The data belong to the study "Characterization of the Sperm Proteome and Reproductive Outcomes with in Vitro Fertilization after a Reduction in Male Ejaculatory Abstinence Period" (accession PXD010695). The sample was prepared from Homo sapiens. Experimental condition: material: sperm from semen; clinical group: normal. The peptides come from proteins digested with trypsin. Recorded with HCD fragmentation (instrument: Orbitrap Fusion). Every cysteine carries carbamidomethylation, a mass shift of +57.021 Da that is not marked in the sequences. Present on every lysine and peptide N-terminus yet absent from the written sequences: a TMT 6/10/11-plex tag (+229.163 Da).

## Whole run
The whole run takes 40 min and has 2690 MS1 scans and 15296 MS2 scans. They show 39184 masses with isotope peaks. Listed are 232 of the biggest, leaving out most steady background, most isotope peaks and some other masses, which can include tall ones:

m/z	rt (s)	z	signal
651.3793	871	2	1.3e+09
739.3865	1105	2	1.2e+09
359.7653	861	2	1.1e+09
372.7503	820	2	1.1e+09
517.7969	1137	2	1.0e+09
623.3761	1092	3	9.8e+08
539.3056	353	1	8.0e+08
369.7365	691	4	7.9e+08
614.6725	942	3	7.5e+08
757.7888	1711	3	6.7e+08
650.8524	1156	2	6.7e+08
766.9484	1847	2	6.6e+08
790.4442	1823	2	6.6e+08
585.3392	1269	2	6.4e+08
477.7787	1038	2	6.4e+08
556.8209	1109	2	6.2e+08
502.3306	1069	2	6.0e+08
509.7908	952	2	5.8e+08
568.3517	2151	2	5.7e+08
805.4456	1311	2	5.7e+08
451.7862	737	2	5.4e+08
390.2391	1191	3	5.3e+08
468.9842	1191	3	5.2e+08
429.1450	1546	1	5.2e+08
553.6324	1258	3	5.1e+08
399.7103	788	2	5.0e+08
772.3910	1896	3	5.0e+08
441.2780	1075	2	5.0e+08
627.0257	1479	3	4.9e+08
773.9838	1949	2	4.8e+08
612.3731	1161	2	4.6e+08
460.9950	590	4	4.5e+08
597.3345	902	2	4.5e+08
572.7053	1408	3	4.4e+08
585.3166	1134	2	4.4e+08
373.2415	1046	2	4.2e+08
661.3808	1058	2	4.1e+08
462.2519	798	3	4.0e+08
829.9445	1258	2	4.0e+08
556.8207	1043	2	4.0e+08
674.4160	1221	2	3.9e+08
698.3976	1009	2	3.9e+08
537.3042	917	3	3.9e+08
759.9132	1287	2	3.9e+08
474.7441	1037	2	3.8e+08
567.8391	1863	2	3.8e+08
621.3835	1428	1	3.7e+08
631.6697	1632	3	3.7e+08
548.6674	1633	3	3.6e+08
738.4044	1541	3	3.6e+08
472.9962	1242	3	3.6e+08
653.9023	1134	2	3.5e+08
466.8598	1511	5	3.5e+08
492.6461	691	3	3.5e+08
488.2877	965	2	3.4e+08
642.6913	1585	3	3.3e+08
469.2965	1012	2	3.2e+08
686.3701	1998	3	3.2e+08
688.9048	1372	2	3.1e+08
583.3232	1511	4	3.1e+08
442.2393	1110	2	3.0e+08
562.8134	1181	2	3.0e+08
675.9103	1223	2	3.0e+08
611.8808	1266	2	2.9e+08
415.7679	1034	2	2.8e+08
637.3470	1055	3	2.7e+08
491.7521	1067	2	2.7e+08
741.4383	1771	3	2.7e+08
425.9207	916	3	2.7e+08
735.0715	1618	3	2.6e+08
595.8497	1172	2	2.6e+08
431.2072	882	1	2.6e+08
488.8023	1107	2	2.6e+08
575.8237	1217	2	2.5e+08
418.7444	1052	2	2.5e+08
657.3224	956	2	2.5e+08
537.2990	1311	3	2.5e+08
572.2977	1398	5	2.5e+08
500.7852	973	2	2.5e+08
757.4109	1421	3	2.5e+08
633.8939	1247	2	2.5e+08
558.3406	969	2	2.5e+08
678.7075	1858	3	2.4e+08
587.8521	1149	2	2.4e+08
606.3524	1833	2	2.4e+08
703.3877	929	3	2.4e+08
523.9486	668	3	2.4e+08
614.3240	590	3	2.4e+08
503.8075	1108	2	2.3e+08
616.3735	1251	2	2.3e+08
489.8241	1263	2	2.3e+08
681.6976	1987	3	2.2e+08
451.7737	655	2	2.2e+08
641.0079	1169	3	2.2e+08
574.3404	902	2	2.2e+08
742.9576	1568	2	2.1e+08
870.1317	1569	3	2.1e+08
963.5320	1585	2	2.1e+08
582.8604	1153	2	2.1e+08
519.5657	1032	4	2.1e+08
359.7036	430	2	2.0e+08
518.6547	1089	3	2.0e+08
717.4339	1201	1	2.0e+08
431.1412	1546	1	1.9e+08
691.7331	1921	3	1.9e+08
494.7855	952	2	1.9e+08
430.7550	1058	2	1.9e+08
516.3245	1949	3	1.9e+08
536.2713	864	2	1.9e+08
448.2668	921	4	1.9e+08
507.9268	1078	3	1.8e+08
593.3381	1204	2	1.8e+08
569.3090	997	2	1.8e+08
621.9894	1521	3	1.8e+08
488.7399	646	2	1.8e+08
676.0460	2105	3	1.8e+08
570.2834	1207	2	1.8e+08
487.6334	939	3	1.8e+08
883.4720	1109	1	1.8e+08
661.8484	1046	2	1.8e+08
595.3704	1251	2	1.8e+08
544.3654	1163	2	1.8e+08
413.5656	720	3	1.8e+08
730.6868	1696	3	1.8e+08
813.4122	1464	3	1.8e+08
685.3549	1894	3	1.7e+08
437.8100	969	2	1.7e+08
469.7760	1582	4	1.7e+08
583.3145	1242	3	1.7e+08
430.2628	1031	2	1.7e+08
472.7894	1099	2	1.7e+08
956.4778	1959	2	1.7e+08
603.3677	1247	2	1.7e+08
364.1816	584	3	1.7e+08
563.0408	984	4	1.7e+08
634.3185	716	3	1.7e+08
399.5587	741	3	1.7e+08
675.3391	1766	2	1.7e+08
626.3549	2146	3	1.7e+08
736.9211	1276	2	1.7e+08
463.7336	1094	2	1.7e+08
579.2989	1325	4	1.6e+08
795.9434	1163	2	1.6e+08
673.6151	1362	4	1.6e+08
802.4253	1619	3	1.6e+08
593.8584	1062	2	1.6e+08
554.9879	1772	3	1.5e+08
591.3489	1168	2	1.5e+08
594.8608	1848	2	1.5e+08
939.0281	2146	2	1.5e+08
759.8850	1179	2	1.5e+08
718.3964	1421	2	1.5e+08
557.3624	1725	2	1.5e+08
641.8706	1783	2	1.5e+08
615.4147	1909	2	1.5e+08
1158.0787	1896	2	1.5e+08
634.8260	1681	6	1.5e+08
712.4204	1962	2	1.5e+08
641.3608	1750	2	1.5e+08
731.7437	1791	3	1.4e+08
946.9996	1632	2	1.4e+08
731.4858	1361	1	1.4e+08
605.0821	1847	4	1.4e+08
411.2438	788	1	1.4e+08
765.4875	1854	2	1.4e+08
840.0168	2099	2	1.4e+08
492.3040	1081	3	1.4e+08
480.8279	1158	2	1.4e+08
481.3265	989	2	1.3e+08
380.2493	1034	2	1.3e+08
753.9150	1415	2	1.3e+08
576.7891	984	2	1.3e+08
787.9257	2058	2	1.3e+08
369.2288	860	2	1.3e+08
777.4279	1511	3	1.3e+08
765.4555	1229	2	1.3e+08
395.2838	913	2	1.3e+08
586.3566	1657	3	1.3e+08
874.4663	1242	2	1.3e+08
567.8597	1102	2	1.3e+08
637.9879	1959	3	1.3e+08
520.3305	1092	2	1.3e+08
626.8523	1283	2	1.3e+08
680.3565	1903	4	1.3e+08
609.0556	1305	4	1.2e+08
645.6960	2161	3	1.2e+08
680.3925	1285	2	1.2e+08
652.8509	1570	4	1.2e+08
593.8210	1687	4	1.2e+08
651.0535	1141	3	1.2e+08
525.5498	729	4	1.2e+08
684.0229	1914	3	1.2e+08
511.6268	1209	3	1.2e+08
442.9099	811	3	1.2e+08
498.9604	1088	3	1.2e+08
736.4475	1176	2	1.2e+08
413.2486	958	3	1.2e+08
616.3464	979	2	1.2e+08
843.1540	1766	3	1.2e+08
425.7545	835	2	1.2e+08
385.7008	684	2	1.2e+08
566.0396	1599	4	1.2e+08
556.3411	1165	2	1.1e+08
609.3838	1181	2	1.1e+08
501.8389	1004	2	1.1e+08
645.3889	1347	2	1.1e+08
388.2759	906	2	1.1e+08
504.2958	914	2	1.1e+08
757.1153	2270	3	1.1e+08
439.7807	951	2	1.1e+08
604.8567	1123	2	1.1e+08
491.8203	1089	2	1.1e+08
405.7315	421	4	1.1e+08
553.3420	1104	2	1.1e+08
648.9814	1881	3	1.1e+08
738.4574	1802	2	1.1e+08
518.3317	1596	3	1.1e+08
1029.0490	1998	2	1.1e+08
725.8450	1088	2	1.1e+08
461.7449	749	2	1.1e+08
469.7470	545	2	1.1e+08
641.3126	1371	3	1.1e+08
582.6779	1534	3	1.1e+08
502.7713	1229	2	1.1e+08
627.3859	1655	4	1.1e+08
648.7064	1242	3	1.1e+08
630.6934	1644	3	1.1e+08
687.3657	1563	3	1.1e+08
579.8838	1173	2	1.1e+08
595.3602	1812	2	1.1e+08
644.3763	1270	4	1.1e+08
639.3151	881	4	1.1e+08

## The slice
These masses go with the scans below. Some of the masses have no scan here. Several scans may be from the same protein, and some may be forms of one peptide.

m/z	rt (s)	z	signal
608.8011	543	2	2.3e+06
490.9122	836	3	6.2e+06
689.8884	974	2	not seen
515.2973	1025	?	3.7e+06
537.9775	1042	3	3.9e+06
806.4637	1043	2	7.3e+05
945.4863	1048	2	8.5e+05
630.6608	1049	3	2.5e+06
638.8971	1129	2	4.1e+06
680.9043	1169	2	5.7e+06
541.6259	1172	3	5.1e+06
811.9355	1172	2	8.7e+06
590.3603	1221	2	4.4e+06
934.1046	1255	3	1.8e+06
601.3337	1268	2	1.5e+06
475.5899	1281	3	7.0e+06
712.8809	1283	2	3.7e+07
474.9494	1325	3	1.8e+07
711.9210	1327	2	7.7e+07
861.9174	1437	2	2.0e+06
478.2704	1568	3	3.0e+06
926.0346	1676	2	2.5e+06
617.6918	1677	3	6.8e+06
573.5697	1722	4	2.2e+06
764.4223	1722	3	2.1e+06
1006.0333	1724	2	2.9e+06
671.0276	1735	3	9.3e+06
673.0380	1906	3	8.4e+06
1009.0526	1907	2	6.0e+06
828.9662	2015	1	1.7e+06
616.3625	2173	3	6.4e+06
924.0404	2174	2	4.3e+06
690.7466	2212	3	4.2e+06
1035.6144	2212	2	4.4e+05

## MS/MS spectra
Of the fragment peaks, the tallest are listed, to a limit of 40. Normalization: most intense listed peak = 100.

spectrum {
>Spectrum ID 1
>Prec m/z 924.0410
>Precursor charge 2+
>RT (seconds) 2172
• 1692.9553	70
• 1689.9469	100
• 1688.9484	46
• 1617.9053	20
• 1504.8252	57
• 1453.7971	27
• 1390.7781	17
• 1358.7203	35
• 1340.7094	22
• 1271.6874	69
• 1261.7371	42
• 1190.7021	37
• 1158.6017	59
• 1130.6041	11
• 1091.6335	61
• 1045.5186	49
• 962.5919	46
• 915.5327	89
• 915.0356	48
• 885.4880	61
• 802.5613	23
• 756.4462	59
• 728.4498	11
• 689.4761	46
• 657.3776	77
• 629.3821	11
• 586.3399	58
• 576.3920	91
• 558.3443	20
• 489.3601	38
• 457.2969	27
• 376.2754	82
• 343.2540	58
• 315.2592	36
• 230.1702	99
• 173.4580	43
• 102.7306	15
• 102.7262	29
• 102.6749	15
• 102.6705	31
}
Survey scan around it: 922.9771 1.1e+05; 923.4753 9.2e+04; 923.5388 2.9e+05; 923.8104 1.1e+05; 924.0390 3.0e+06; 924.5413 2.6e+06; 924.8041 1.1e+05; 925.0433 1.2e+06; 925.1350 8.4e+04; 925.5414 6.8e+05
Fragment matches: 230.1702 (cleaved tag), 315.2592 (a1), 343.2540 (b1), 376.2754 (y1), 457.2969 (b2), 489.3601 (y2), 558.3443 (a3), 576.3920 (y3), 586.3399 (b3), 629.3821 (a4), 657.3776 (b4), 689.4761 (y4), 728.4498 (a5), 756.4462 (b5), 802.5613 (y5), 885.4880 (b6), 915.0356 (p-H2O 2+), 915.5327 (p-NH3 2+), 962.5919 (y6), 1045.5186 (b7), 1091.6335 (y7), 1130.6041 (a8), 1158.6017 (b8), 1190.7021 (y8), 1261.7371 (y9), 1271.6874 (b9), 1340.7094 (b10-H2O), 1358.7203 (b10), 1390.7781 (y10), 1453.7971 (b11-H2O), 1504.8252 (y11)
ID: INEAVECLLSLK
Confidence: 0.99
Competing matches: none found

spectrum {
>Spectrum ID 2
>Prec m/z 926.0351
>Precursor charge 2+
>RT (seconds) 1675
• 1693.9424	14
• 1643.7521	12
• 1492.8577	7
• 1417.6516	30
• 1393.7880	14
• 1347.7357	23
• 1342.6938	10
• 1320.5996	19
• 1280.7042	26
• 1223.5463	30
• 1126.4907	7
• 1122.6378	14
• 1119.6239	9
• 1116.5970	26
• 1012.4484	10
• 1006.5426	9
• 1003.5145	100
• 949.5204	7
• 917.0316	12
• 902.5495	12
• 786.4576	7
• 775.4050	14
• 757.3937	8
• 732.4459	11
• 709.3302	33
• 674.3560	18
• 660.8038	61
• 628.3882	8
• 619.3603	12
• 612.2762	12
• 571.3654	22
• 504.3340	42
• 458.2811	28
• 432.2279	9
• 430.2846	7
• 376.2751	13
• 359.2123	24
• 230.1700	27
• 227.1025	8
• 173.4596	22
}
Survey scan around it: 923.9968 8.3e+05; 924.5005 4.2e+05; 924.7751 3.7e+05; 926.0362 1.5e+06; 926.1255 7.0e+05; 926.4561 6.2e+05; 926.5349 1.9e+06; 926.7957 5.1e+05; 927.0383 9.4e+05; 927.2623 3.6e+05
Fragment matches: 230.1700 (cleaved tag), 359.2123 (b1), 376.2751 (y1), 430.2846 (a2), 458.2811 (b2), 504.3340 (y2), 571.3654 (b3), 619.3603 (y3), 628.3882 (b4), 732.4459 (y4), 786.4576 (b6), 902.5495 (y6), 917.0316 (p-H2O 2+), 949.5204 (b7), 1006.5426 (b8), 1119.6239 (b9), 1122.6378 (y8), 1280.7042 (y10), 1347.7357 (b11), 1393.7880 (y11), 1492.8577 (y12)
ID: EVIGTGYGILDQK
Confidence: 0.99
Competing matches: none found

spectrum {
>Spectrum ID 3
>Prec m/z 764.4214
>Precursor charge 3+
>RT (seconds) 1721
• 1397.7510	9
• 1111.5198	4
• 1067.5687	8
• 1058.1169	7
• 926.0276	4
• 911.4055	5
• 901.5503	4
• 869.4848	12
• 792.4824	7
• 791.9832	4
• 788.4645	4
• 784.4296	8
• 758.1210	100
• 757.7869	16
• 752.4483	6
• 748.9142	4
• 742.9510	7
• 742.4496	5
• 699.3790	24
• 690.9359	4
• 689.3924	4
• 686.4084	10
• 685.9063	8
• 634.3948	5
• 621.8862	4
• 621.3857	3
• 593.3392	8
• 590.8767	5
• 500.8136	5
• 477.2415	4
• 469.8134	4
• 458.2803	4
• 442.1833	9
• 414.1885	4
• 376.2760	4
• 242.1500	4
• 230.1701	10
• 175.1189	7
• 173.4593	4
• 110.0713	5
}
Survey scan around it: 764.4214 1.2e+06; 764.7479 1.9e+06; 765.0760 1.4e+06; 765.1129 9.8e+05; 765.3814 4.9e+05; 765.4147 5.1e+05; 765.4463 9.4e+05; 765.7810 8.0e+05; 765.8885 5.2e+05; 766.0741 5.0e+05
Fragment matches: 110.0713 (immonium H), 175.1189 (y1), 230.1701 (cleaved tag), 469.8134 (b4 2+), 590.8767 (b6 2+), 634.3948 (b7 2+), 690.9359 (b8 2+), 911.4055 (y7), 1111.5198 (y9)
ID: HKLTLESLYQAVCDR
Confidence: 0.90
Competing matches: none found

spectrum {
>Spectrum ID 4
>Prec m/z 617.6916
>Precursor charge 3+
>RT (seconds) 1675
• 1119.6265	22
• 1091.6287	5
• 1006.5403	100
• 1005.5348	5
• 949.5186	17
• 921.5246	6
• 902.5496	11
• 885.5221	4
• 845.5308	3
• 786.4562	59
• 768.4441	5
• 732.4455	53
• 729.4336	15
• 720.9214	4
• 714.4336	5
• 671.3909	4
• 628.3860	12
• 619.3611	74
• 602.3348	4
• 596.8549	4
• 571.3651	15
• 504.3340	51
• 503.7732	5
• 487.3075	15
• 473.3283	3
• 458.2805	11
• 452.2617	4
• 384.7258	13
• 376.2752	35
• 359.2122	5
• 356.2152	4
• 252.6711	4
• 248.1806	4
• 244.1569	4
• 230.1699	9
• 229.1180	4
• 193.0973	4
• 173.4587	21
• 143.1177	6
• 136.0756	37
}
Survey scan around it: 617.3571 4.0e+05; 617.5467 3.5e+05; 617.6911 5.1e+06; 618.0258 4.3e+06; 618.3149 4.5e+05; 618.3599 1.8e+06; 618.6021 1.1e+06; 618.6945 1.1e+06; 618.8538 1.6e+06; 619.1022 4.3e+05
Same neutral mass as scan 2, in a different charge state and at about the same time. Recurring here: scan 2's b7, b8, b9, y1, y2, y3, y4 and y6.
Fragment matches: 136.0756 (immonium Y), 229.1180 (int. LD), 230.1699 (cleaved tag), 244.1569 (y2-NH3 2+), 252.6711 (y2 2+), 359.2122 (b1), 376.2752 (y1), 458.2805 (b2), 487.3075 (y2-NH3), 504.3340 (y2), 571.3651 (b3), 602.3348 (y3-NH3), 619.3611 (y3), 628.3860 (b4), 714.4336 (y4-H2O), 729.4336 (b5), 732.4455 (y4), 768.4441 (b6-H2O), 786.4562 (b6), 845.5308 (y5), 885.5221 (y6-NH3), 902.5496 (y6), 921.5246 (a7), 949.5186 (b7), 1006.5403 (b8), 1091.6287 (a9), 1119.6265 (b9)
ID: EVIGTGYGILDQK
Confidence: 0.99
Competing matches: none found

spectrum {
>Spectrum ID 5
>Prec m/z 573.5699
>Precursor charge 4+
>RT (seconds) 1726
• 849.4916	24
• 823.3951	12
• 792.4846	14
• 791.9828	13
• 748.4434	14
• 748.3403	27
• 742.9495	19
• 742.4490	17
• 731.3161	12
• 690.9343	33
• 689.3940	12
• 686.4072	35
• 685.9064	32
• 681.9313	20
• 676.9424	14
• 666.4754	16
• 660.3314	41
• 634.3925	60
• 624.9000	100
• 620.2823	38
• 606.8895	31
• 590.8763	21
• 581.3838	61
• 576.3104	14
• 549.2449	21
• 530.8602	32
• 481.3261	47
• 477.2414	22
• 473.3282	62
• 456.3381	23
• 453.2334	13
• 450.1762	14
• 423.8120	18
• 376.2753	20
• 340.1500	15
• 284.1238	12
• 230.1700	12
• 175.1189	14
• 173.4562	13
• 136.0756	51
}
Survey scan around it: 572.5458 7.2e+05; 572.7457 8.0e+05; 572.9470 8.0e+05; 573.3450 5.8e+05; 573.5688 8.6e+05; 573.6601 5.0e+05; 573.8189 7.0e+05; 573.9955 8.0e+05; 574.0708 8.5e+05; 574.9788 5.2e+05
Same neutral mass as scan 3, at another charge and at about the same time. The peaks in common include that scan's b6 2+, b7 2+, b8 2+ and y1.
Fragment matches: 136.0756 (immonium Y), 175.1189 (y1), 230.1700 (cleaved tag), 450.1762 (y3), 549.2449 (y4), 590.8763 (b6 2+), 620.2823 (y5), 634.3925 (b7 2+), 681.9313 (b8-H2O 2+), 690.9343 (b8 2+), 731.3161 (y6-NH3), 748.3403 (y6)
ID: HKLTLESLYQAVCDR
Confidence: 0.99
Competing matches: none found

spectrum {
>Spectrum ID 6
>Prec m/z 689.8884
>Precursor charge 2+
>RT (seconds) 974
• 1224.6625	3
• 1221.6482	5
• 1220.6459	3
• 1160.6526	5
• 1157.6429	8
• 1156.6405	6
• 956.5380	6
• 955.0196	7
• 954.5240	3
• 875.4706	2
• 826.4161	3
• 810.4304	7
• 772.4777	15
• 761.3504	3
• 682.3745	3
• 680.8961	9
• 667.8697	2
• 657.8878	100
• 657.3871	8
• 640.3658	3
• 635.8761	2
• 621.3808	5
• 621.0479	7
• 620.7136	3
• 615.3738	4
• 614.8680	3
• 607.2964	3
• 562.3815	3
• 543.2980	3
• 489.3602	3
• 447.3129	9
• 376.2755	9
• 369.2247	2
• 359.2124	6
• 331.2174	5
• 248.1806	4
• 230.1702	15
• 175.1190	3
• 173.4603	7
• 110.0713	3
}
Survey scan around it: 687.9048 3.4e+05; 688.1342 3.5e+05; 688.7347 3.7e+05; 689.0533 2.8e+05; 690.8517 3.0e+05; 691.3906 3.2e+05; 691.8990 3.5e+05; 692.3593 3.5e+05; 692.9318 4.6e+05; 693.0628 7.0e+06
Fragment matches: 230.1702 (cleaved tag), 331.2174 (a1), 359.2124 (b1), 376.2755 (y1), 489.3602 (y2), 543.2980 (b3-CH4SO), 607.2964 (b3), 657.8878 (p-CH4SO 2+), 772.4777 (y5), 826.4161 (b6-CH4SO)
ID: EM[Oxidation]TPGEIK
Confidence: 0.90
Competing matches: none found

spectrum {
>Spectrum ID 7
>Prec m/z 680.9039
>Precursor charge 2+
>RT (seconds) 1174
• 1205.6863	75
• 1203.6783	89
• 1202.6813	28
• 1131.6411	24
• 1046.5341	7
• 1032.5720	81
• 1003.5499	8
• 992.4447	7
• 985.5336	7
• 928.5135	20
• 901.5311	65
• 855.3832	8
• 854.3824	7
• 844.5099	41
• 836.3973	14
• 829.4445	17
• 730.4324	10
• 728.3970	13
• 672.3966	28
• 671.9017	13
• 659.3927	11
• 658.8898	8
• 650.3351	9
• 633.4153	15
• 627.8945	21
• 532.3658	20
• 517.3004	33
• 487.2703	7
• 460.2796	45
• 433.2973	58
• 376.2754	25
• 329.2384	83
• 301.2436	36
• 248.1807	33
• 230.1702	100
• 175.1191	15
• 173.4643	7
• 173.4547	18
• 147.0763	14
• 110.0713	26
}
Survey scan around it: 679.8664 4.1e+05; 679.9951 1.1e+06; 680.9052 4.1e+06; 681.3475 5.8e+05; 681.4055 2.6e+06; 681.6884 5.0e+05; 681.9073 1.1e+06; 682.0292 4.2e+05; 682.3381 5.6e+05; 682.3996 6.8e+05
Fragment matches: 230.1702 (cleaved tag), 301.2436 (a1), 329.2384 (b1), 376.2754 (y1), 433.2973 (y2), 460.2796 (b2), 517.3004 (b3), 532.3658 (y3), 633.4153 (y4), 671.9017 (p-H2O 2+), 672.3966 (p-NH3 2+), 728.3970 (b5), 730.4324 (y5-NH3), 829.4445 (b6), 844.5099 (y6), 901.5311 (y7), 928.5135 (b7), 985.5336 (b8), 1032.5720 (y8)
ID: VMGPNTVGK
Confidence: 0.99
Competing matches: none found

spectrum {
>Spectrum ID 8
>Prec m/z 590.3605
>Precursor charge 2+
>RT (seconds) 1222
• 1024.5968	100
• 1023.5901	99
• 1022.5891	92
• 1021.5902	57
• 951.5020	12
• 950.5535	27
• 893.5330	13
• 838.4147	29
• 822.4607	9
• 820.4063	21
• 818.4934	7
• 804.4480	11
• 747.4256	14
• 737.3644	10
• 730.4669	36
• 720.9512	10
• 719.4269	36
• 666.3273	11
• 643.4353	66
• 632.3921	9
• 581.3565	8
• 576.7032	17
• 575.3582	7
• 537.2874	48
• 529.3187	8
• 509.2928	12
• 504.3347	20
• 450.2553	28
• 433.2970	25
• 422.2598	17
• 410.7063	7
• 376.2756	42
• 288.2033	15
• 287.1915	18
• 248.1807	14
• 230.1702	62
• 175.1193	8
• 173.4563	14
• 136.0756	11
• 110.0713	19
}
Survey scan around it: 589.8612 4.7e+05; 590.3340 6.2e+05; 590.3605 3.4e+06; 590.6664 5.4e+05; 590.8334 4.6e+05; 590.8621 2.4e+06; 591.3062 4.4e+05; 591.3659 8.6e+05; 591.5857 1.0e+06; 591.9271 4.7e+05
Fragment matches: 136.0756 (immonium Y), 230.1702 (cleaved tag), 287.1915 (b1), 376.2756 (y1), 422.2598 (a2), 433.2970 (y2), 450.2553 (b2), 509.2928 (a3), 537.2874 (b3), 581.3565 (p-H2O 2+), 643.4353 (y4), 730.4669 (y5), 747.4256 (b5), 804.4480 (b6), 893.5330 (y6)
ID: GYSPLGK
Confidence: 0.98
Competing matches: none found
Probably co-isolated: YSGEATLVSQQK, 3+, precursor 590.33. Ions: 504.3347 (y2), 632.3921 (y3), 666.3273 (b4), 719.4269 (y4), 737.3644 (b5), 818.4934 (y5), 838.4147 (b6), 951.5020 (b7)

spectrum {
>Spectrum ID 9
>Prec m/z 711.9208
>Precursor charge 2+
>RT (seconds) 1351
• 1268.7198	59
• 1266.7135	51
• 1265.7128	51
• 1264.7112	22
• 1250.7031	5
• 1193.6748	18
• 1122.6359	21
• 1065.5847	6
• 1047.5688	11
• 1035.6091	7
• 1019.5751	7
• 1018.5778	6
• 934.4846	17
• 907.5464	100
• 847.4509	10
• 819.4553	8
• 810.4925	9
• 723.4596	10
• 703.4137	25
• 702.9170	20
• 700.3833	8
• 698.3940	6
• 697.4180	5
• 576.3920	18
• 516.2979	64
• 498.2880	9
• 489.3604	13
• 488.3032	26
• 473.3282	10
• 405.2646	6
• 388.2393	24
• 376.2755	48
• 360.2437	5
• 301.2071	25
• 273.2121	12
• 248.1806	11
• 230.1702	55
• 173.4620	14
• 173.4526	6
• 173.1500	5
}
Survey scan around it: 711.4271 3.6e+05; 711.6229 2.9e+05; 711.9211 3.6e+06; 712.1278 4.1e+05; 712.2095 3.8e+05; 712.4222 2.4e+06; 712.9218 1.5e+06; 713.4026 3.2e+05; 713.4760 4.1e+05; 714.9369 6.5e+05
Fragment matches: 230.1702 (cleaved tag), 273.2121 (a1), 301.2071 (b1), 360.2437 (a2), 376.2755 (y1), 388.2393 (b2), 488.3032 (a3), 489.3604 (y2), 498.2880 (b3-H2O), 516.2979 (b3), 576.3920 (y3), 700.3833 (b5), 702.9170 (p-H2O 2+), 703.4137 (p-NH3 2+), 723.4596 (y4), 810.4925 (y5), 819.4553 (a6), 847.4509 (b6), 907.5464 (y6), 934.4846 (b7), 1018.5778 (y7-NH3), 1019.5751 (a8), 1035.6091 (y7), 1047.5688 (b8), 1122.6359 (y8)
ID: ASQPSFSIK
Confidence: 0.99
Competing matches: none found

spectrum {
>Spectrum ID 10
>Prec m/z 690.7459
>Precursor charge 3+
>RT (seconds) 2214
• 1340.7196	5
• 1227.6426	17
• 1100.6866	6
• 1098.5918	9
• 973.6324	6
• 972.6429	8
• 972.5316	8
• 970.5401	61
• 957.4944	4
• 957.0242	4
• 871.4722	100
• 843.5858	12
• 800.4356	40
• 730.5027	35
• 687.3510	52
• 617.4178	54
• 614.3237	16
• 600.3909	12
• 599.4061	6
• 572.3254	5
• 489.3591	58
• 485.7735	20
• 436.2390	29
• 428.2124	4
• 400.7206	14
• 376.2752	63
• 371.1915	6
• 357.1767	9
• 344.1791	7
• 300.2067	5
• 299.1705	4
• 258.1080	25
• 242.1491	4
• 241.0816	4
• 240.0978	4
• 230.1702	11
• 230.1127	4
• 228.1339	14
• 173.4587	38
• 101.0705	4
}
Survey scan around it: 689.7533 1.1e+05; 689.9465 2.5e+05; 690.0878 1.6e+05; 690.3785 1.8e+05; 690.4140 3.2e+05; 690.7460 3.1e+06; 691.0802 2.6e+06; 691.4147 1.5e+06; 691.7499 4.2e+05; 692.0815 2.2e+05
Fragment matches: 101.0705 (immonium Q), 228.1339 (int. QV), 230.1127 (int. QE-CO), 230.1702 (cleaved tag), 240.0978 (int. QE-H2O), 242.1491 (int. LQ), 258.1080 (int. QE), 299.1705 (int. AVQ), 357.1767 (int. VQE), 371.1915 (int. QEL), 376.2752 (y1), 428.2124 (int. AVQE), 489.3591 (y2), 572.3254 (b3), 599.4061 (y3-H2O), 617.4178 (y3), 687.3510 (b4), 730.5027 (y4), 800.4356 (b5), 843.5858 (y5), 871.4722 (b6), 970.5401 (b7), 1098.5918 (b8), 1100.6866 (y7), 1227.6426 (b9), 1340.7196 (b10)
ID: DQVDIAVQELLQLK
Confidence: 0.99
Competing matches: none found

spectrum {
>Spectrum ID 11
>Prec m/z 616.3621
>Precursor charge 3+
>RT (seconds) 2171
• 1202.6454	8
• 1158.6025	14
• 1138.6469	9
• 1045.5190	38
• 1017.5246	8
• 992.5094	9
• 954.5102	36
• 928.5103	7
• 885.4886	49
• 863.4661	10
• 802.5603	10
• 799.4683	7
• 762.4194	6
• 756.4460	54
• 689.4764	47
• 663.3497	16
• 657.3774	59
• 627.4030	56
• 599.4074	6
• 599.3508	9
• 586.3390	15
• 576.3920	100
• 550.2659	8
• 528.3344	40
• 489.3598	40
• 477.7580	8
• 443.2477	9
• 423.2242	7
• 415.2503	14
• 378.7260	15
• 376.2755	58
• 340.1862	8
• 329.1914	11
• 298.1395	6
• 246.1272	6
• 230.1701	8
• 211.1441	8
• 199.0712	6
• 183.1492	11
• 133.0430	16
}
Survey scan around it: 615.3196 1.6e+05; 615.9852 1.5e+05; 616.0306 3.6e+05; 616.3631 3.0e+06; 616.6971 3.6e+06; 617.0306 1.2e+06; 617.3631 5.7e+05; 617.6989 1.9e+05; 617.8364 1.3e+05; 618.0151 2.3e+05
Same neutral mass as scan 1, in a different charge state and at about the same time. The peaks in common include that scan's b6, b7, b8, y1, y2, y3, y4 and y5.
Fragment matches: 133.0430 (immonium C(cam)), 230.1701 (cleaved tag), 376.2755 (y1), 489.3598 (y2), 576.3920 (y3), 586.3390 (b3), 657.3774 (b4), 689.4764 (y4), 756.4460 (b5), 802.5603 (y5), 885.4886 (b6), 1017.5246 (a7), 1045.5190 (b7), 1158.6025 (b8)
ID: INEAVECLLSLK
Confidence: 0.99
Competing matches: none found

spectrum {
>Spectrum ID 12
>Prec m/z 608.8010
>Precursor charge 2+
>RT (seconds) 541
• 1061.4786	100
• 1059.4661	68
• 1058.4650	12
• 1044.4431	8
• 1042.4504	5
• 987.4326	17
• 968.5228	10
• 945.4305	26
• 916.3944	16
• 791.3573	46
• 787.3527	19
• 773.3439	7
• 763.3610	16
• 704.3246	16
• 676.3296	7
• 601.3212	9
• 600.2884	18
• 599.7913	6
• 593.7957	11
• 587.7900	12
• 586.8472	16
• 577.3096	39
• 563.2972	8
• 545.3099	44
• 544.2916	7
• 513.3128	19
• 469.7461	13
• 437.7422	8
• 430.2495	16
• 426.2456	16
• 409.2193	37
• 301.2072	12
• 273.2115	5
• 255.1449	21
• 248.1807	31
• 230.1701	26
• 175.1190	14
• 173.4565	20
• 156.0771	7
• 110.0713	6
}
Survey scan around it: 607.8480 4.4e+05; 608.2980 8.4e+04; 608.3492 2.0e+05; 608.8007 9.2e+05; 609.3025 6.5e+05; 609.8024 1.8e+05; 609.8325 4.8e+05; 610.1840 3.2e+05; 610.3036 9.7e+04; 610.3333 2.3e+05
Fragment matches: 175.1190 (y1), 230.1701 (cleaved tag), 255.1449 (y2-NH3), 273.2115 (a1), 301.2072 (b1), 409.2193 (y4-NH3), 426.2456 (y4), 430.2495 (b2), 544.2916 (b3), 599.7913 (p-H2O 2+), 600.2884 (p-NH3 2+), 676.3296 (a4), 704.3246 (b4), 763.3610 (a5), 773.3439 (b5-H2O), 787.3527 (y7), 791.3573 (b5), 916.3944 (y8), 945.4305 (b7)
ID: AENCSPGPR
Confidence: 0.99
Competing matches: none found

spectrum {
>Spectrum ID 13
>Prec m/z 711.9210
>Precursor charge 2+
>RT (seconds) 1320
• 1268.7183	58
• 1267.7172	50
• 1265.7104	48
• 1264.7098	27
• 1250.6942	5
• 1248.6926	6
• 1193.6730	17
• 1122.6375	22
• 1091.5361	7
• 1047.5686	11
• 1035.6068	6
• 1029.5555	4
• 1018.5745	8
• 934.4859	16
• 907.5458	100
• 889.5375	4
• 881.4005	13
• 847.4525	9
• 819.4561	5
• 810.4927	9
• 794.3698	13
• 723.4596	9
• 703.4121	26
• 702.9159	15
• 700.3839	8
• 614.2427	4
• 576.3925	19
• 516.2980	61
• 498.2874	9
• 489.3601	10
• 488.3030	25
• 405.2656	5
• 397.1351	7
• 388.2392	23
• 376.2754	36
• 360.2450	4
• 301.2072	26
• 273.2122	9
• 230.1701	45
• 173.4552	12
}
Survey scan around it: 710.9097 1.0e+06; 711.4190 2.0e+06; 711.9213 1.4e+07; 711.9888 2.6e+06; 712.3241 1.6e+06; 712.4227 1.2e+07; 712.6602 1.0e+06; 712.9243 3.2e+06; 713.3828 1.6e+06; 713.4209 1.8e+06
Same precursor as scan 9. Shared peaks include that scan's y1, y2, y3, y4, y5, y6, y7 and y8.
Fragment matches: 230.1701 (cleaved tag), 273.2122 (a1), 301.2072 (b1), 360.2450 (a2), 376.2754 (y1), 388.2392 (b2), 488.3030 (a3), 489.3601 (y2), 498.2874 (b3-H2O), 516.2980 (b3), 576.3925 (y3), 700.3839 (b5), 702.9159 (p-H2O 2+), 703.4121 (p-NH3 2+), 723.4596 (y4), 810.4927 (y5), 819.4561 (a6), 847.4525 (b6), 889.5375 (y6-H2O), 907.5458 (y6), 934.4859 (b7), 1018.5745 (y7-NH3), 1029.5555 (b8-H2O), 1035.6068 (y7), 1047.5686 (b8), 1122.6375 (y8)
ID: ASQPSFSIK
Confidence: 0.99
Competing matches: none found

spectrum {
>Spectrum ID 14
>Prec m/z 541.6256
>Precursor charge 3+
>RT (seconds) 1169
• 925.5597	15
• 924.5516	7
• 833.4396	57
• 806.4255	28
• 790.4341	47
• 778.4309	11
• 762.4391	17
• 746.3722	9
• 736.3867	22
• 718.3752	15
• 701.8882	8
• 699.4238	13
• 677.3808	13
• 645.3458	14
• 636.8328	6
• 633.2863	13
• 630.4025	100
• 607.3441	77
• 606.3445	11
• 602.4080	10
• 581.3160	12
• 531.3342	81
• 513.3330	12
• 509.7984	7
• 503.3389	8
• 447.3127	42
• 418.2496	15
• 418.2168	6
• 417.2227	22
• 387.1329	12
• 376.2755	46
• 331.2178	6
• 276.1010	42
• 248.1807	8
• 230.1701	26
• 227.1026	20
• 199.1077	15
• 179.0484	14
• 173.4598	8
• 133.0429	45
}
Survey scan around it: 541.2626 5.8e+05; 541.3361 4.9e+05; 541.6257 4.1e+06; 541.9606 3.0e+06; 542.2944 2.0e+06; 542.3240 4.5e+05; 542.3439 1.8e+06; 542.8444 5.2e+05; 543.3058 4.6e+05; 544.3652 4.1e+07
Fragment matches: 133.0429 (immonium C(cam)), 199.1077 (int. PE-CO), 227.1026 (int. PE), 230.1701 (cleaved tag), 376.2755 (y1), 387.1329 (int. CPE), 417.2227 (y5 2+), 418.2496 (b2), 447.3127 (y2), 503.3389 (a3), 531.3342 (b3), 602.4080 (a4), 607.3441 (y3), 630.4025 (b4), 718.3752 (y4-H2O), 736.3867 (y4), 762.4391 (a5), 790.4341 (b5), 833.4396 (y5)
ID: STLVCPECAK
Confidence: 0.99
Competing matches: none found

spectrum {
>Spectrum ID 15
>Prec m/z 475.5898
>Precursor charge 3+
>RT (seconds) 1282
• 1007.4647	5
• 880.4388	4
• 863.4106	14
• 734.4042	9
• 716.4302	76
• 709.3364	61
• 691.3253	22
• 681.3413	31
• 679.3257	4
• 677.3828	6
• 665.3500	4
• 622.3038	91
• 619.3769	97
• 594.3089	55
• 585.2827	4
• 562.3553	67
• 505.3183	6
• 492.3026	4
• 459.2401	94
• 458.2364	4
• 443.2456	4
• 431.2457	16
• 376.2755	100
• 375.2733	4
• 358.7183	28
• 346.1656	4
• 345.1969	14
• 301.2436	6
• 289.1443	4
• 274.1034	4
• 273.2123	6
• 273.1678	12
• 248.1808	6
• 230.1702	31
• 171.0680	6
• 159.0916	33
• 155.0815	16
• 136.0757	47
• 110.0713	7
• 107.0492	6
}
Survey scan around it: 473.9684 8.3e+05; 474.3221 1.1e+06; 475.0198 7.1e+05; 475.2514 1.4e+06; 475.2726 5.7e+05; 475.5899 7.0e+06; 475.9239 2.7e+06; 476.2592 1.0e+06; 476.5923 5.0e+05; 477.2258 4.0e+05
Fragment matches: 136.0757 (immonium Y), 155.0815 (int. PG), 159.0916 (immonium W), 230.1702 (cleaved tag), 273.1678 (y2-NH3 2+), 345.1969 (b1), 358.7183 (y4 2+), 376.2755 (y1), 431.2457 (a2), 459.2401 (b2), 562.3553 (y2), 594.3089 (a3), 619.3769 (y3), 622.3038 (b3), 681.3413 (a4), 691.3253 (b4-H2O), 709.3364 (b4), 716.4302 (y4), 863.4106 (b6)
ID: DNYSPGWK
Confidence: 0.99
Competing matches: none found

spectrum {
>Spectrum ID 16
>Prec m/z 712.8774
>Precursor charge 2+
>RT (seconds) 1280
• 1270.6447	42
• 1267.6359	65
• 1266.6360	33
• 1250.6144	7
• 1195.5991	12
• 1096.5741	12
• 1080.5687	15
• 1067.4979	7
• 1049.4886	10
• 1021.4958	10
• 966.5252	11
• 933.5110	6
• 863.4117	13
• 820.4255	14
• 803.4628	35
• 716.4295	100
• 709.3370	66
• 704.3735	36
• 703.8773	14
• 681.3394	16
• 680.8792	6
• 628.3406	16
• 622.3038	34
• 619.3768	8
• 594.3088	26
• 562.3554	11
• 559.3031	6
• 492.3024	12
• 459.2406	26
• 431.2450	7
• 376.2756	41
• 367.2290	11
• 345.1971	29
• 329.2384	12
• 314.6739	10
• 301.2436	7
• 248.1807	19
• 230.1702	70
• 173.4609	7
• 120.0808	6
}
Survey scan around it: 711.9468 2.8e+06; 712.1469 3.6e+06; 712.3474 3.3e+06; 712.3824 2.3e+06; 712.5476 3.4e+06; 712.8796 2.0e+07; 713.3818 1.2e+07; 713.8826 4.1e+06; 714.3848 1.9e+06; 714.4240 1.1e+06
Same neutral mass as scan 15, at another charge and at about the same time. Shared peaks include scan 15's b2, b3, b4, b6, y1, y2, y3 and y4.
Fragment matches: 230.1702 (cleaved tag), 345.1971 (b1), 376.2756 (y1), 431.2450 (a2), 459.2406 (b2), 562.3554 (y2), 594.3088 (a3), 619.3768 (y3), 622.3038 (b3), 681.3394 (a4), 703.8773 (p-H2O 2+), 704.3735 (p-NH3 2+), 709.3370 (b4), 716.4295 (y4), 803.4628 (y5), 863.4117 (b6), 966.5252 (y6), 1021.4958 (a7), 1049.4886 (b7), 1080.5687 (y7)
ID: DNYSPGWK
Confidence: 0.90
Competing matches: none found

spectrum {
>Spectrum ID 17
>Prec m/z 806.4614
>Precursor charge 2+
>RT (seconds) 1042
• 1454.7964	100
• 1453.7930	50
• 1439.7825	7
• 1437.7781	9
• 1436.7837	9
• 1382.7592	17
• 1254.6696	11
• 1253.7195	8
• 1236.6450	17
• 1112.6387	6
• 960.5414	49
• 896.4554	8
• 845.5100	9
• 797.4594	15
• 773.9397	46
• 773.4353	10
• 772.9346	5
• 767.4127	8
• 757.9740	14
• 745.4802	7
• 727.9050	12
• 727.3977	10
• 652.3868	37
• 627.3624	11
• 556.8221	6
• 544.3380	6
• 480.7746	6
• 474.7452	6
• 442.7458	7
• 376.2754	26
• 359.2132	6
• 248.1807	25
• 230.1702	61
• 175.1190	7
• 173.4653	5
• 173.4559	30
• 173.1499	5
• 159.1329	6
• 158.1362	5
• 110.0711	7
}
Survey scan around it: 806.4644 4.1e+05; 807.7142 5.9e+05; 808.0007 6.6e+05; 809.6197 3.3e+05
Fragment matches: 230.1702 (cleaved tag), 359.2132 (b1), 376.2754 (y1), 480.7746 (b4 2+), 627.3624 (y6 2+), 652.3868 (y3), 767.4127 (y4), 797.4594 (p-H2O 2+), 845.5100 (b3), 896.4554 (y5), 960.5414 (b4), 1236.6450 (b6), 1253.7195 (y6)
ID: EKEDFEK
Confidence: 0.99
Competing matches: none found

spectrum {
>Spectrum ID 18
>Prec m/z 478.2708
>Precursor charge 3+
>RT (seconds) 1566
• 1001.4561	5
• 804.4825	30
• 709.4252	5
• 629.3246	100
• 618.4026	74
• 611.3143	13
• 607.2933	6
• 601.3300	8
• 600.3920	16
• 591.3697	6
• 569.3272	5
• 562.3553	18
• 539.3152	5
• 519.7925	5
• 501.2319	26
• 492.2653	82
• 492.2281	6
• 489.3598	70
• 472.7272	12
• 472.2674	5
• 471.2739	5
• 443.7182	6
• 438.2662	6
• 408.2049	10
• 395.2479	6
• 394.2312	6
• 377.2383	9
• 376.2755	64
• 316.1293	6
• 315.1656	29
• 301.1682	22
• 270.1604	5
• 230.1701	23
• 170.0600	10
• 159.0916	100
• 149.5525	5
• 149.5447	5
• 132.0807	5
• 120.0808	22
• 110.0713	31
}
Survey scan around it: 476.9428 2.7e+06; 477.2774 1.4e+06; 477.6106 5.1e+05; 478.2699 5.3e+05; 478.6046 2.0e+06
Fragment matches: 110.0713 (immonium H), 120.0808 (immonium F), 159.0916 (immonium W), 230.1701 (cleaved tag), 315.1656 (b3 2+), 316.1293 (int. WE), 376.2755 (y1), 377.2383 (b1), 394.2312 (y4-NH3 2+), 408.2049 (b4 2+), 471.2739 (y5 2+), 472.2674 (p-H2O 3+), 472.7272 (b5 2+), 489.3598 (y2), 492.2653 (b2), 600.3920 (y3-H2O), 601.3300 (a3), 611.3143 (b3-H2O), 618.4026 (y3), 629.3246 (b3), 804.4825 (y4)
ID: FN[Deamidated]HWELK
Confidence: 0.99
Competing matches: none found

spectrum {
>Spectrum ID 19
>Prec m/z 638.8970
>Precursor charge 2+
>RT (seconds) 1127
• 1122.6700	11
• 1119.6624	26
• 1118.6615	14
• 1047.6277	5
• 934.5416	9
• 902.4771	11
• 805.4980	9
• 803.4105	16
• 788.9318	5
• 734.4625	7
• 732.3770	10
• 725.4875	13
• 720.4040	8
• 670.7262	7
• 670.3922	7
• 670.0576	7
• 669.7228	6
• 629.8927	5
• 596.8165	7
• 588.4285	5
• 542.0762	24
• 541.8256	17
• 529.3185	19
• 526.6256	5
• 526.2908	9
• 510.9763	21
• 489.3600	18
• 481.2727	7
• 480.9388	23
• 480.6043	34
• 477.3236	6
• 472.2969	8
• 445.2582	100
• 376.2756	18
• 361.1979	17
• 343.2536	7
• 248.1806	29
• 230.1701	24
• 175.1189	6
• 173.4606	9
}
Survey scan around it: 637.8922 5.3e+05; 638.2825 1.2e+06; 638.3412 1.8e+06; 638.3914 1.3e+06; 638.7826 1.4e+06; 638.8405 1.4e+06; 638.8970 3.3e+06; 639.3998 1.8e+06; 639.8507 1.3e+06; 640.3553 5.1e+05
Fragment matches: 230.1701 (cleaved tag), 343.2536 (b1), 376.2756 (y1), 472.2969 (b2), 477.3236 (y2), 629.8927 (p-H2O 2+), 734.4625 (y5), 805.4980 (y6), 934.5416 (y7)
ID: LEAGTVTK
Confidence: 0.90
Competing matches: none found

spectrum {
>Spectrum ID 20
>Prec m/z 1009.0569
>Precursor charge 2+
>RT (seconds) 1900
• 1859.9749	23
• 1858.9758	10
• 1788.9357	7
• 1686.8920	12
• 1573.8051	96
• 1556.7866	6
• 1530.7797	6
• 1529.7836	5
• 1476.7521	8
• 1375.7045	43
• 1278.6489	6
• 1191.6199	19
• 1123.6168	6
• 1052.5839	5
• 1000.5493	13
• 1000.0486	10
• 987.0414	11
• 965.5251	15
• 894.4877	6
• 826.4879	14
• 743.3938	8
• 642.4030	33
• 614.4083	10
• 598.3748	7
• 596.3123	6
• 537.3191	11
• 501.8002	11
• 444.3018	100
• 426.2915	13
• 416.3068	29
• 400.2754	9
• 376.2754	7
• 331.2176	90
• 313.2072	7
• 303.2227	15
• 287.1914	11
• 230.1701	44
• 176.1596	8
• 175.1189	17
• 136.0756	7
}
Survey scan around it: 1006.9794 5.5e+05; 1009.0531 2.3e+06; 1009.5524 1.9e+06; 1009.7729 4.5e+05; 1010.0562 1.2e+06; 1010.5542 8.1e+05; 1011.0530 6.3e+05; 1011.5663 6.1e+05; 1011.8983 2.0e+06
Fragment matches: 136.0756 (immonium Y), 175.1189 (y1), 230.1701 (cleaved tag), 303.2227 (a1), 331.2176 (b1), 416.3068 (a2), 426.2915 (b2-H2O), 444.3018 (b2), 596.3123 (y10 2+), 614.4083 (a4), 642.4030 (b4), 826.4879 (b6), 894.4877 (y7), 965.5251 (y8), 1000.0486 (p-H2O 2+), 1000.5493 (p-NH3 2+), 1052.5839 (b8), 1123.6168 (b9), 1191.6199 (y10), 1278.6489 (y11), 1375.7045 (y12), 1476.7521 (y13), 1556.7866 (y14-NH3), 1573.8051 (y14), 1686.8920 (y15)
ID: TLPTPSPEAYQAMLLR
Confidence: 0.99
Competing matches: none found

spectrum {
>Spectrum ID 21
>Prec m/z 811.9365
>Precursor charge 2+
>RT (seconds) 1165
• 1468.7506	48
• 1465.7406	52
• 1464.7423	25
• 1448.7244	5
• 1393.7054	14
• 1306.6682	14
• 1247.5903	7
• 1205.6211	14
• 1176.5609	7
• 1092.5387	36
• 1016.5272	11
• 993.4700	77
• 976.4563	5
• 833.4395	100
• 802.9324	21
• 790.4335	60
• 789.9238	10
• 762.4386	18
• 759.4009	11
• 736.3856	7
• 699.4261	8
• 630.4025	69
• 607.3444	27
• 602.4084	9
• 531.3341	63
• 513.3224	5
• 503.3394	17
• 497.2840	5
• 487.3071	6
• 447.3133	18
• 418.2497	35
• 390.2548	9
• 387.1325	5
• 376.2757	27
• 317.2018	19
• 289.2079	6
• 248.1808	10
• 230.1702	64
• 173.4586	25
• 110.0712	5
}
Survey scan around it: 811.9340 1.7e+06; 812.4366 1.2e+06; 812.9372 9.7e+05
The same neutral mass as scan 14, in a different charge state and at about the same time. The peaks in common include that scan's b3, b4, b5, y1, y2, y3, y4 and y5.
Fragment matches: 230.1702 (cleaved tag), 289.2079 (a1), 317.2018 (b1), 376.2757 (y1), 387.1325 (int. CPE), 390.2548 (a2), 418.2497 (b2), 447.3133 (y2), 503.3394 (a3), 513.3224 (b3-H2O), 531.3341 (b3), 602.4084 (a4), 607.3444 (y3), 630.4025 (b4), 736.3856 (y4), 762.4386 (a5), 790.4335 (b5), 802.9324 (p-H2O 2+), 833.4395 (y5), 993.4700 (y6), 1016.5272 (b7), 1092.5387 (y7), 1176.5609 (b8), 1205.6211 (y8), 1247.5903 (b9), 1306.6682 (y9)
ID: STLVCPECAK
Confidence: 0.99
Competing matches: none found

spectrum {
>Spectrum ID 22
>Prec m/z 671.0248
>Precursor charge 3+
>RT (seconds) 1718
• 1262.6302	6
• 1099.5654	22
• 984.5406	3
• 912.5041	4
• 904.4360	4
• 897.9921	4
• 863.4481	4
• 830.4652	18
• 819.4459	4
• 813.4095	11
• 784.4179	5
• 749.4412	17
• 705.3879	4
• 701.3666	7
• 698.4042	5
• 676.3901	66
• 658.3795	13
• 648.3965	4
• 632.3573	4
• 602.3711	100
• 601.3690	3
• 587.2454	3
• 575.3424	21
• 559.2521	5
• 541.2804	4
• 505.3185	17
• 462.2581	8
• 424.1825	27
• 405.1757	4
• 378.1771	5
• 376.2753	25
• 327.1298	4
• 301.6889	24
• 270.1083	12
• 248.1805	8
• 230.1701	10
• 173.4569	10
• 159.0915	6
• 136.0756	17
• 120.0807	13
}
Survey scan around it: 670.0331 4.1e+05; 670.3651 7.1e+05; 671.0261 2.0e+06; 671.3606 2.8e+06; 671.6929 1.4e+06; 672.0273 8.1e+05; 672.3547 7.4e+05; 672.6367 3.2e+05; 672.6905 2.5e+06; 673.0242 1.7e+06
Fragment matches: 120.0807 (immonium F), 136.0756 (immonium Y), 230.1701 (cleaved tag), 270.1083 (int. PGD), 301.6889 (y3 2+), 327.1298 (int. GPGD), 376.2753 (y1), 424.1825 (int. PGPGD), 462.2581 (b2), 505.3185 (y2), 575.3424 (b3), 587.2454 (int. PGPGDY), 602.3711 (y3), 648.3965 (a4), 658.3795 (b4-H2O), 676.3901 (b4), 749.4412 (y4), 830.4652 (b6), 912.5041 (y5), 984.5406 (b8), 1099.5654 (b9), 1262.6302 (b10)
ID: TMLTPGPGDYFPEK
Confidence: 0.99
Competing matches: none found

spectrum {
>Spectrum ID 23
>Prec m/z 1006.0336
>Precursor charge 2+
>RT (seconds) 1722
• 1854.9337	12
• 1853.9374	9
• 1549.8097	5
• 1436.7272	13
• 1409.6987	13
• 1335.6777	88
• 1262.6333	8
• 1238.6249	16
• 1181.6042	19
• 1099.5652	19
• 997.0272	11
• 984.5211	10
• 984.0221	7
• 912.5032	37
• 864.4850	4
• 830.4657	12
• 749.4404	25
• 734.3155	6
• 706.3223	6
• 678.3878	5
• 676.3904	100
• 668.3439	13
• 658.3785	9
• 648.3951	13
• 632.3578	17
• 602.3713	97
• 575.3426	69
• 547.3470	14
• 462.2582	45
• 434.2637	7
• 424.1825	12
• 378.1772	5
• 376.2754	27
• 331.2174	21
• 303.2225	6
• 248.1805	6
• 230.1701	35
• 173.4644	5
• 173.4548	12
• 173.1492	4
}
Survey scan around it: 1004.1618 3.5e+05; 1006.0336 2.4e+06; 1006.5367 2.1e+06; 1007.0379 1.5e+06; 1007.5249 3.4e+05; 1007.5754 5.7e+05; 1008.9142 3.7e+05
The same neutral mass as scan 22, in a different charge state and at about the same time. Shared peaks include that scan's b4, b6, b9, b10, y1, y3, y4 and y5.
Fragment matches: 230.1701 (cleaved tag), 303.2225 (a1), 331.2174 (b1), 376.2754 (y1), 424.1825 (int. PGPGD), 434.2637 (a2), 462.2582 (b2), 547.3470 (a3), 575.3426 (b3), 602.3713 (y3), 648.3951 (a4), 658.3785 (b4-H2O), 668.3439 (y10 2+), 676.3904 (b4), 749.4404 (y4), 830.4657 (b6), 912.5032 (y5), 997.0272 (p-H2O 2+), 1099.5652 (b9), 1181.6042 (y8), 1238.6249 (y9), 1262.6333 (b10), 1335.6777 (y10), 1409.6987 (b11), 1436.7272 (y11), 1549.8097 (y12)
ID: TMLTPGPGDYFPEK
Confidence: 0.99
Competing matches: none found

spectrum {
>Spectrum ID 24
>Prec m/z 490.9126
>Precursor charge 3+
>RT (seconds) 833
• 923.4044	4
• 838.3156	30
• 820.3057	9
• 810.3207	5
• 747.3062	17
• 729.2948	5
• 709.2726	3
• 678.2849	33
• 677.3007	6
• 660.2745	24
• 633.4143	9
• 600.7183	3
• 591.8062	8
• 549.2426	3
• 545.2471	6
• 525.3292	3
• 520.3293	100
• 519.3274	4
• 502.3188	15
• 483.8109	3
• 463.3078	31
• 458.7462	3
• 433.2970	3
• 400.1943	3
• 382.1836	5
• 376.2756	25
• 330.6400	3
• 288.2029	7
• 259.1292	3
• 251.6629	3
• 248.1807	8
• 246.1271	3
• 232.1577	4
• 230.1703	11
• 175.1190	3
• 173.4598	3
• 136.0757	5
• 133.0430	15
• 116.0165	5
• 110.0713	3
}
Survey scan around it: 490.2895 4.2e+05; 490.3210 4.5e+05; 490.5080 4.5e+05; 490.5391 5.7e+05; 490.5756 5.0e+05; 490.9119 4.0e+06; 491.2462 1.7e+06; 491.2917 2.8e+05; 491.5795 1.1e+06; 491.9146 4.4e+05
Fragment matches: -
ID: none found

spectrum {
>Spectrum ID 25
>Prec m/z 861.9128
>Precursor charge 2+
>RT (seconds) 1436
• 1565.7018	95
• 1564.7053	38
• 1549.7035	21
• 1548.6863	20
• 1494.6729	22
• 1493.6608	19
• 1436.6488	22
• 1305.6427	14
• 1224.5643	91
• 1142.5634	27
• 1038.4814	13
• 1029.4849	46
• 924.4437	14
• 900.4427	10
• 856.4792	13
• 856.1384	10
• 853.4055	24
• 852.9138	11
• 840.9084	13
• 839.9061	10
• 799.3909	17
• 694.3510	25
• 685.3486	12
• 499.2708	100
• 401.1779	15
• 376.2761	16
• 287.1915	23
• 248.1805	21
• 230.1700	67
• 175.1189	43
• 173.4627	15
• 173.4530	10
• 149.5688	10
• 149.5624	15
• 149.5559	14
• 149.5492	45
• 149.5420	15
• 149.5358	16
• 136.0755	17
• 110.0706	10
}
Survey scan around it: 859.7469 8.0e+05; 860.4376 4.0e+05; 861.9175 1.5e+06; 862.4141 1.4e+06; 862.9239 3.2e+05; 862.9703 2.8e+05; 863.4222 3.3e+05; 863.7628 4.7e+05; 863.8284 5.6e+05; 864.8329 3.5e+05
Fragment matches: 136.0755 (immonium Y), 175.1189 (y1), 230.1700 (cleaved tag), 287.1915 (b1), 401.1779 (y3-NH3), 499.2708 (b3), 685.3486 (b4), 694.3510 (y5), 799.3909 (b5), 852.9138 (p-H2O 2+), 853.4055 (p-NH3 2+), 900.4427 (b6), 924.4437 (y7), 1029.4849 (b7), 1038.4814 (y8), 1142.5634 (b8), 1224.5643 (y9), 1305.6427 (b9), 1436.6488 (y11)
ID: GPDWNTELYNER
Confidence: 0.90
Competing matches: none found

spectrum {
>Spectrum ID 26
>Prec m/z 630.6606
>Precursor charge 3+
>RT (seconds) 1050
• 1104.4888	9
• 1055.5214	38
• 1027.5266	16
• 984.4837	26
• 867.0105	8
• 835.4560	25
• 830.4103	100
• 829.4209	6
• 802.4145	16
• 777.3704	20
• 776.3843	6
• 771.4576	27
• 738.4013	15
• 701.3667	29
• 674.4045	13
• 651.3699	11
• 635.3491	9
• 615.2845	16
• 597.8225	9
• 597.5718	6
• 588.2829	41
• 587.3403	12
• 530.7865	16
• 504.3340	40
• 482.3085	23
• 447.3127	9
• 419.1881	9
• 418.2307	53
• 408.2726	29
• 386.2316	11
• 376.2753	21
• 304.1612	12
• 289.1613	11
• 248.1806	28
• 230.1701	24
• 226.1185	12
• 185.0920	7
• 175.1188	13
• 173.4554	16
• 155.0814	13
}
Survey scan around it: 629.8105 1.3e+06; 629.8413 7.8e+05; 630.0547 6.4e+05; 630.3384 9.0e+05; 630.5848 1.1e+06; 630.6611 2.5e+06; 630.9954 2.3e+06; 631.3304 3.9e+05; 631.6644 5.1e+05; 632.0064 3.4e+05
Fragment matches: 155.0814 (int. PG), 185.0920 (int. PS), 226.1185 (int. PGA), 230.1701 (cleaved tag), 376.2753 (y1), 386.2316 (y6-CH4SO 2+), 418.2307 (y6 2+), 447.3127 (y2), 504.3340 (y3), 530.7865 (y9 2+), 588.2829 (b3), 651.3699 (y4), 674.4045 (y5-CH4SO), 701.3667 (b4), 738.4013 (y5), 771.4576 (y6-CH4SO), 802.4145 (a5), 830.4103 (b5), 835.4560 (y6), 984.4837 (b7), 1027.5266 (a8), 1055.5214 (b8)
ID: DQDLEPGAPSM[Oxidation]GAK
Confidence: 0.99
Competing matches: none found

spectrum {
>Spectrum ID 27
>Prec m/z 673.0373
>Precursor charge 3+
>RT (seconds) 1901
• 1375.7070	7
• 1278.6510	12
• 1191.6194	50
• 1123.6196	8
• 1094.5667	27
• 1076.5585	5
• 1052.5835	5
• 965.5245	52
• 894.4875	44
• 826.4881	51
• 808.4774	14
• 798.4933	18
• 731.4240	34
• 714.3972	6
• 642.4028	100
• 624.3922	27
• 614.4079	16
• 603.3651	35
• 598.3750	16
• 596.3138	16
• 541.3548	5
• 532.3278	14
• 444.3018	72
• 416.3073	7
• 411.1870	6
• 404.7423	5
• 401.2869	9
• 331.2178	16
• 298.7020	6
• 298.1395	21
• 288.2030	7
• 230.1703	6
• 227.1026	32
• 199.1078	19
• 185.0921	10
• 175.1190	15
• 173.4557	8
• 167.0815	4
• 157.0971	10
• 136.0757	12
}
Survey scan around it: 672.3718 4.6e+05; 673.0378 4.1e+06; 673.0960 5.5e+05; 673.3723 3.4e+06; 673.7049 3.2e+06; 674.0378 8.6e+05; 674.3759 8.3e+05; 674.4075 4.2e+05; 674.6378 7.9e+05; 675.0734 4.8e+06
The same neutral mass as scan 20, in a different charge state and at about the same time. Shared peaks include scan 20's b9, y1, y7, y8, y10, y10 2+, y11 and y12.
Fragment matches: 136.0757 (immonium Y), 157.0971 (int. PS-CO), 167.0815 (int. PS-H2O), 175.1190 (y1), 185.0921 (int. PS), 199.1078 (int. PT), 227.1026 (int. PE), 230.1703 (cleaved tag), 288.2030 (y2), 298.1395 (int. PEA), 331.2178 (b1), 401.2869 (y3), 411.1870 (int. PSPE), 416.3073 (a2), 444.3018 (b2), 532.3278 (y4), 541.3548 (b3), 596.3138 (y10 2+), 603.3651 (y5), 614.4079 (a4), 624.3922 (b4-H2O), 642.4028 (b4), 714.3972 (y6-NH3), 731.4240 (y6), 798.4933 (a6), 808.4774 (b6-H2O), 826.4881 (b6), 894.4875 (y7), 965.5245 (y8), 1052.5835 (b8), 1076.5585 (y9-H2O), 1094.5667 (y9), 1123.6196 (b9), 1191.6194 (y10), 1278.6510 (y11), 1375.7070 (y12)
ID: TLPTPSPEAYQAMLLR
Confidence: 0.99
Competing matches: none found

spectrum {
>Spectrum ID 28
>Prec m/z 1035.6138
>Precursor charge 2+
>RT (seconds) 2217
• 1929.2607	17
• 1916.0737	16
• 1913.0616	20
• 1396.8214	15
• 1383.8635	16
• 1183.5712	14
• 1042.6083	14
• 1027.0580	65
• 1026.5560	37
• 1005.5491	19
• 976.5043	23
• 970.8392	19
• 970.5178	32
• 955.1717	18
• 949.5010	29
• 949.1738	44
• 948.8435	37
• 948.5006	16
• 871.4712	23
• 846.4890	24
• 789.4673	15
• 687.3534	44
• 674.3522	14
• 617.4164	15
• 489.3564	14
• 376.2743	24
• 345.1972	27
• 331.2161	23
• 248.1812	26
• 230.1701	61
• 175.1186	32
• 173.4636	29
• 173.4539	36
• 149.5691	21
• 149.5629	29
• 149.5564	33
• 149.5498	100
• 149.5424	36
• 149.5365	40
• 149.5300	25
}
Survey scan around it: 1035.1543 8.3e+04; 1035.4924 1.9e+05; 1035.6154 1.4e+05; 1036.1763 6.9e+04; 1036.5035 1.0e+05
The same neutral mass as scan 10, in a different charge state and at about the same time. Shared peaks include that scan's b4, b6, y1, y2 and y3.
Fragment matches: 230.1701 (cleaved tag), 345.1972 (b1), 376.2743 (y1), 489.3564 (y2), 617.4164 (y3), 687.3534 (b4), 871.4712 (b6), 1383.8635 (y10)
ID: DQVDIAVQELLQLK
Confidence: 0.90
Competing matches: none found

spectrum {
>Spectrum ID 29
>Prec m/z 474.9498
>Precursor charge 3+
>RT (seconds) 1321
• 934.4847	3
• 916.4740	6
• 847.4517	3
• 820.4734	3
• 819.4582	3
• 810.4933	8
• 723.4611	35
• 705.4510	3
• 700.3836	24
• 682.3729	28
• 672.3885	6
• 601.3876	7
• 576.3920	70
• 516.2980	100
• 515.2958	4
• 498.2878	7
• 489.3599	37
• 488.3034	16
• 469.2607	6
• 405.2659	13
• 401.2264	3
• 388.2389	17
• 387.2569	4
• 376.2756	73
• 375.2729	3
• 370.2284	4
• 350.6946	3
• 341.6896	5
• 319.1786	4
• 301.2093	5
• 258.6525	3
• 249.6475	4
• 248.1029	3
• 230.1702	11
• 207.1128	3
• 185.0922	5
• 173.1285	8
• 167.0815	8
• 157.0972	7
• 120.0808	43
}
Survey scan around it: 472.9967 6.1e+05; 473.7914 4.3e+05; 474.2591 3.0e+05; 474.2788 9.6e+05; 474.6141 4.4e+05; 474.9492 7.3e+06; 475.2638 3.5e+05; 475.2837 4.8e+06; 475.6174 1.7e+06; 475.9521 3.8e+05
Same neutral mass as scan 13, in a different charge state and at about the same time. Recurring here: that scan's b5, b6, b7, y1, y2, y3, y4 and y5.
Fragment matches: 120.0808 (immonium F), 157.0972 (int. PS-CO), 167.0815 (int. PS-H2O), 185.0922 (int. PS), 230.1702 (cleaved tag), 301.2093 (b1), 370.2284 (b2-H2O), 376.2756 (y1), 388.2389 (b2), 488.3034 (a3), 489.3599 (y2), 498.2878 (b3-H2O), 516.2980 (b3), 576.3920 (y3), 672.3885 (a5), 682.3729 (b5-H2O), 700.3836 (b5), 705.4510 (y4-H2O), 723.4611 (y4), 810.4933 (y5), 819.4582 (a6), 847.4517 (b6), 916.4740 (b7-H2O), 934.4847 (b7)
ID: ASQPSFSIK
Confidence: 0.99
Competing matches: none found

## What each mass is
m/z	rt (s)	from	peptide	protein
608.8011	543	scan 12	AENCSPGPR	CIMAP1A
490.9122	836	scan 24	unlabelled	-
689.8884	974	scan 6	EM[Oxidation]TPGEIK	PHKA1
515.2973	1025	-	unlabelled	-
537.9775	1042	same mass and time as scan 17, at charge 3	EKEDFEK	EPRS1
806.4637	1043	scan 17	EKEDFEK	EPRS1
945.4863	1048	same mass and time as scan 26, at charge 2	DQDLEPGAPSM[Oxidation]GAK	EPRS1
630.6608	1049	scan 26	DQDLEPGAPSM[Oxidation]GAK	EPRS1
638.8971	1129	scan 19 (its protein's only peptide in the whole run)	LEAGTVTK	ARPIN (rests on one peptide)
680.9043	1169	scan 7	VMGPNTVGK	CIMAP1A
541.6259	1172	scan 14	STLVCPECAK	USP4 (or a close relative)
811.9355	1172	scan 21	STLVCPECAK	USP4 (or a close relative)
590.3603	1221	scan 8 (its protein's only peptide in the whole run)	GYSPLGK	INSL6 (rests on one peptide)
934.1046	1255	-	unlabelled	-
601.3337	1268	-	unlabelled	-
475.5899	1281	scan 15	DNYSPGWK	EPRS1
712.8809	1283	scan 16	DNYSPGWK	EPRS1
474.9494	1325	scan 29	ASQPSFSIK	CIMAP1A
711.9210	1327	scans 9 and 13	ASQPSFSIK	CIMAP1A
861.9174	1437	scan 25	GPDWNTELYNER	PHKA1
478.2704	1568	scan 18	FN[Deamidated]HWELK	EPRS1
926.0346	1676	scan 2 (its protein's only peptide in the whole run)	EVIGTGYGILDQK	CNPY3 (rests on one peptide)
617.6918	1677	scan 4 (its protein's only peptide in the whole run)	EVIGTGYGILDQK	CNPY3 (rests on one peptide)
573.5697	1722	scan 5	HKLTLESLYQAVCDR	USP4
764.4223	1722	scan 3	HKLTLESLYQAVCDR	USP4
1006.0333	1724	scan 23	TMLTPGPGDYFPEK	CIMAP1A
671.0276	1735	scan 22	TMLTPGPGDYFPEK	CIMAP1A
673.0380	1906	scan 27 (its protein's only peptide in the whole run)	TLPTPSPEAYQAMLLR	GSTT2B (or a close relative) (rests on one peptide)
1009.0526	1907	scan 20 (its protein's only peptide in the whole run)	TLPTPSPEAYQAMLLR	GSTT2B (or a close relative) (rests on one peptide)
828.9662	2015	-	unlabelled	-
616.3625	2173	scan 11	INEAVECLLSLK	EPRS1
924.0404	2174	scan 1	INEAVECLLSLK	EPRS1
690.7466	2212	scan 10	DQVDIAVQELLQLK	EPRS1
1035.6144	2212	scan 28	DQVDIAVQELLQLK	EPRS1

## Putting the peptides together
- Scans 1, 10, 11, 15, 16, 17, 18, 26 and 28: 6 peptides of Bifunctional glutamate/proline--tRNA ligase (EPRS1, P07814). These scans cover residues 244-250, 850-861, 926-939, 1347-1361 and 1464-1477 of its 1512 residues.
- Scans 3, 5, 14 and 21: 2 peptides of Ubiquitin carboxyl-terminal hydrolase 4 (USP4, Q13107). These scans cover residues 457-466 and 612-626 of its 963 residues. 1 of the peptides could also come from a close relative.
- Scans 6 and 25: 2 peptides of Phosphorylase b kinase regulatory subunit alpha, skeletal muscle isoform (PHKA1, P46020). These scans cover residues 791-802 and 1099-1106 of its 1223 residues.
- Scans 7, 9, 12, 13, 22, 23 and 29: 4 peptides of Ciliary microtubule associated protein 1A (CIMAP1A, Q96PU9). These scans cover residues 61-69, 97-110 and 147-164 of its 254 residues.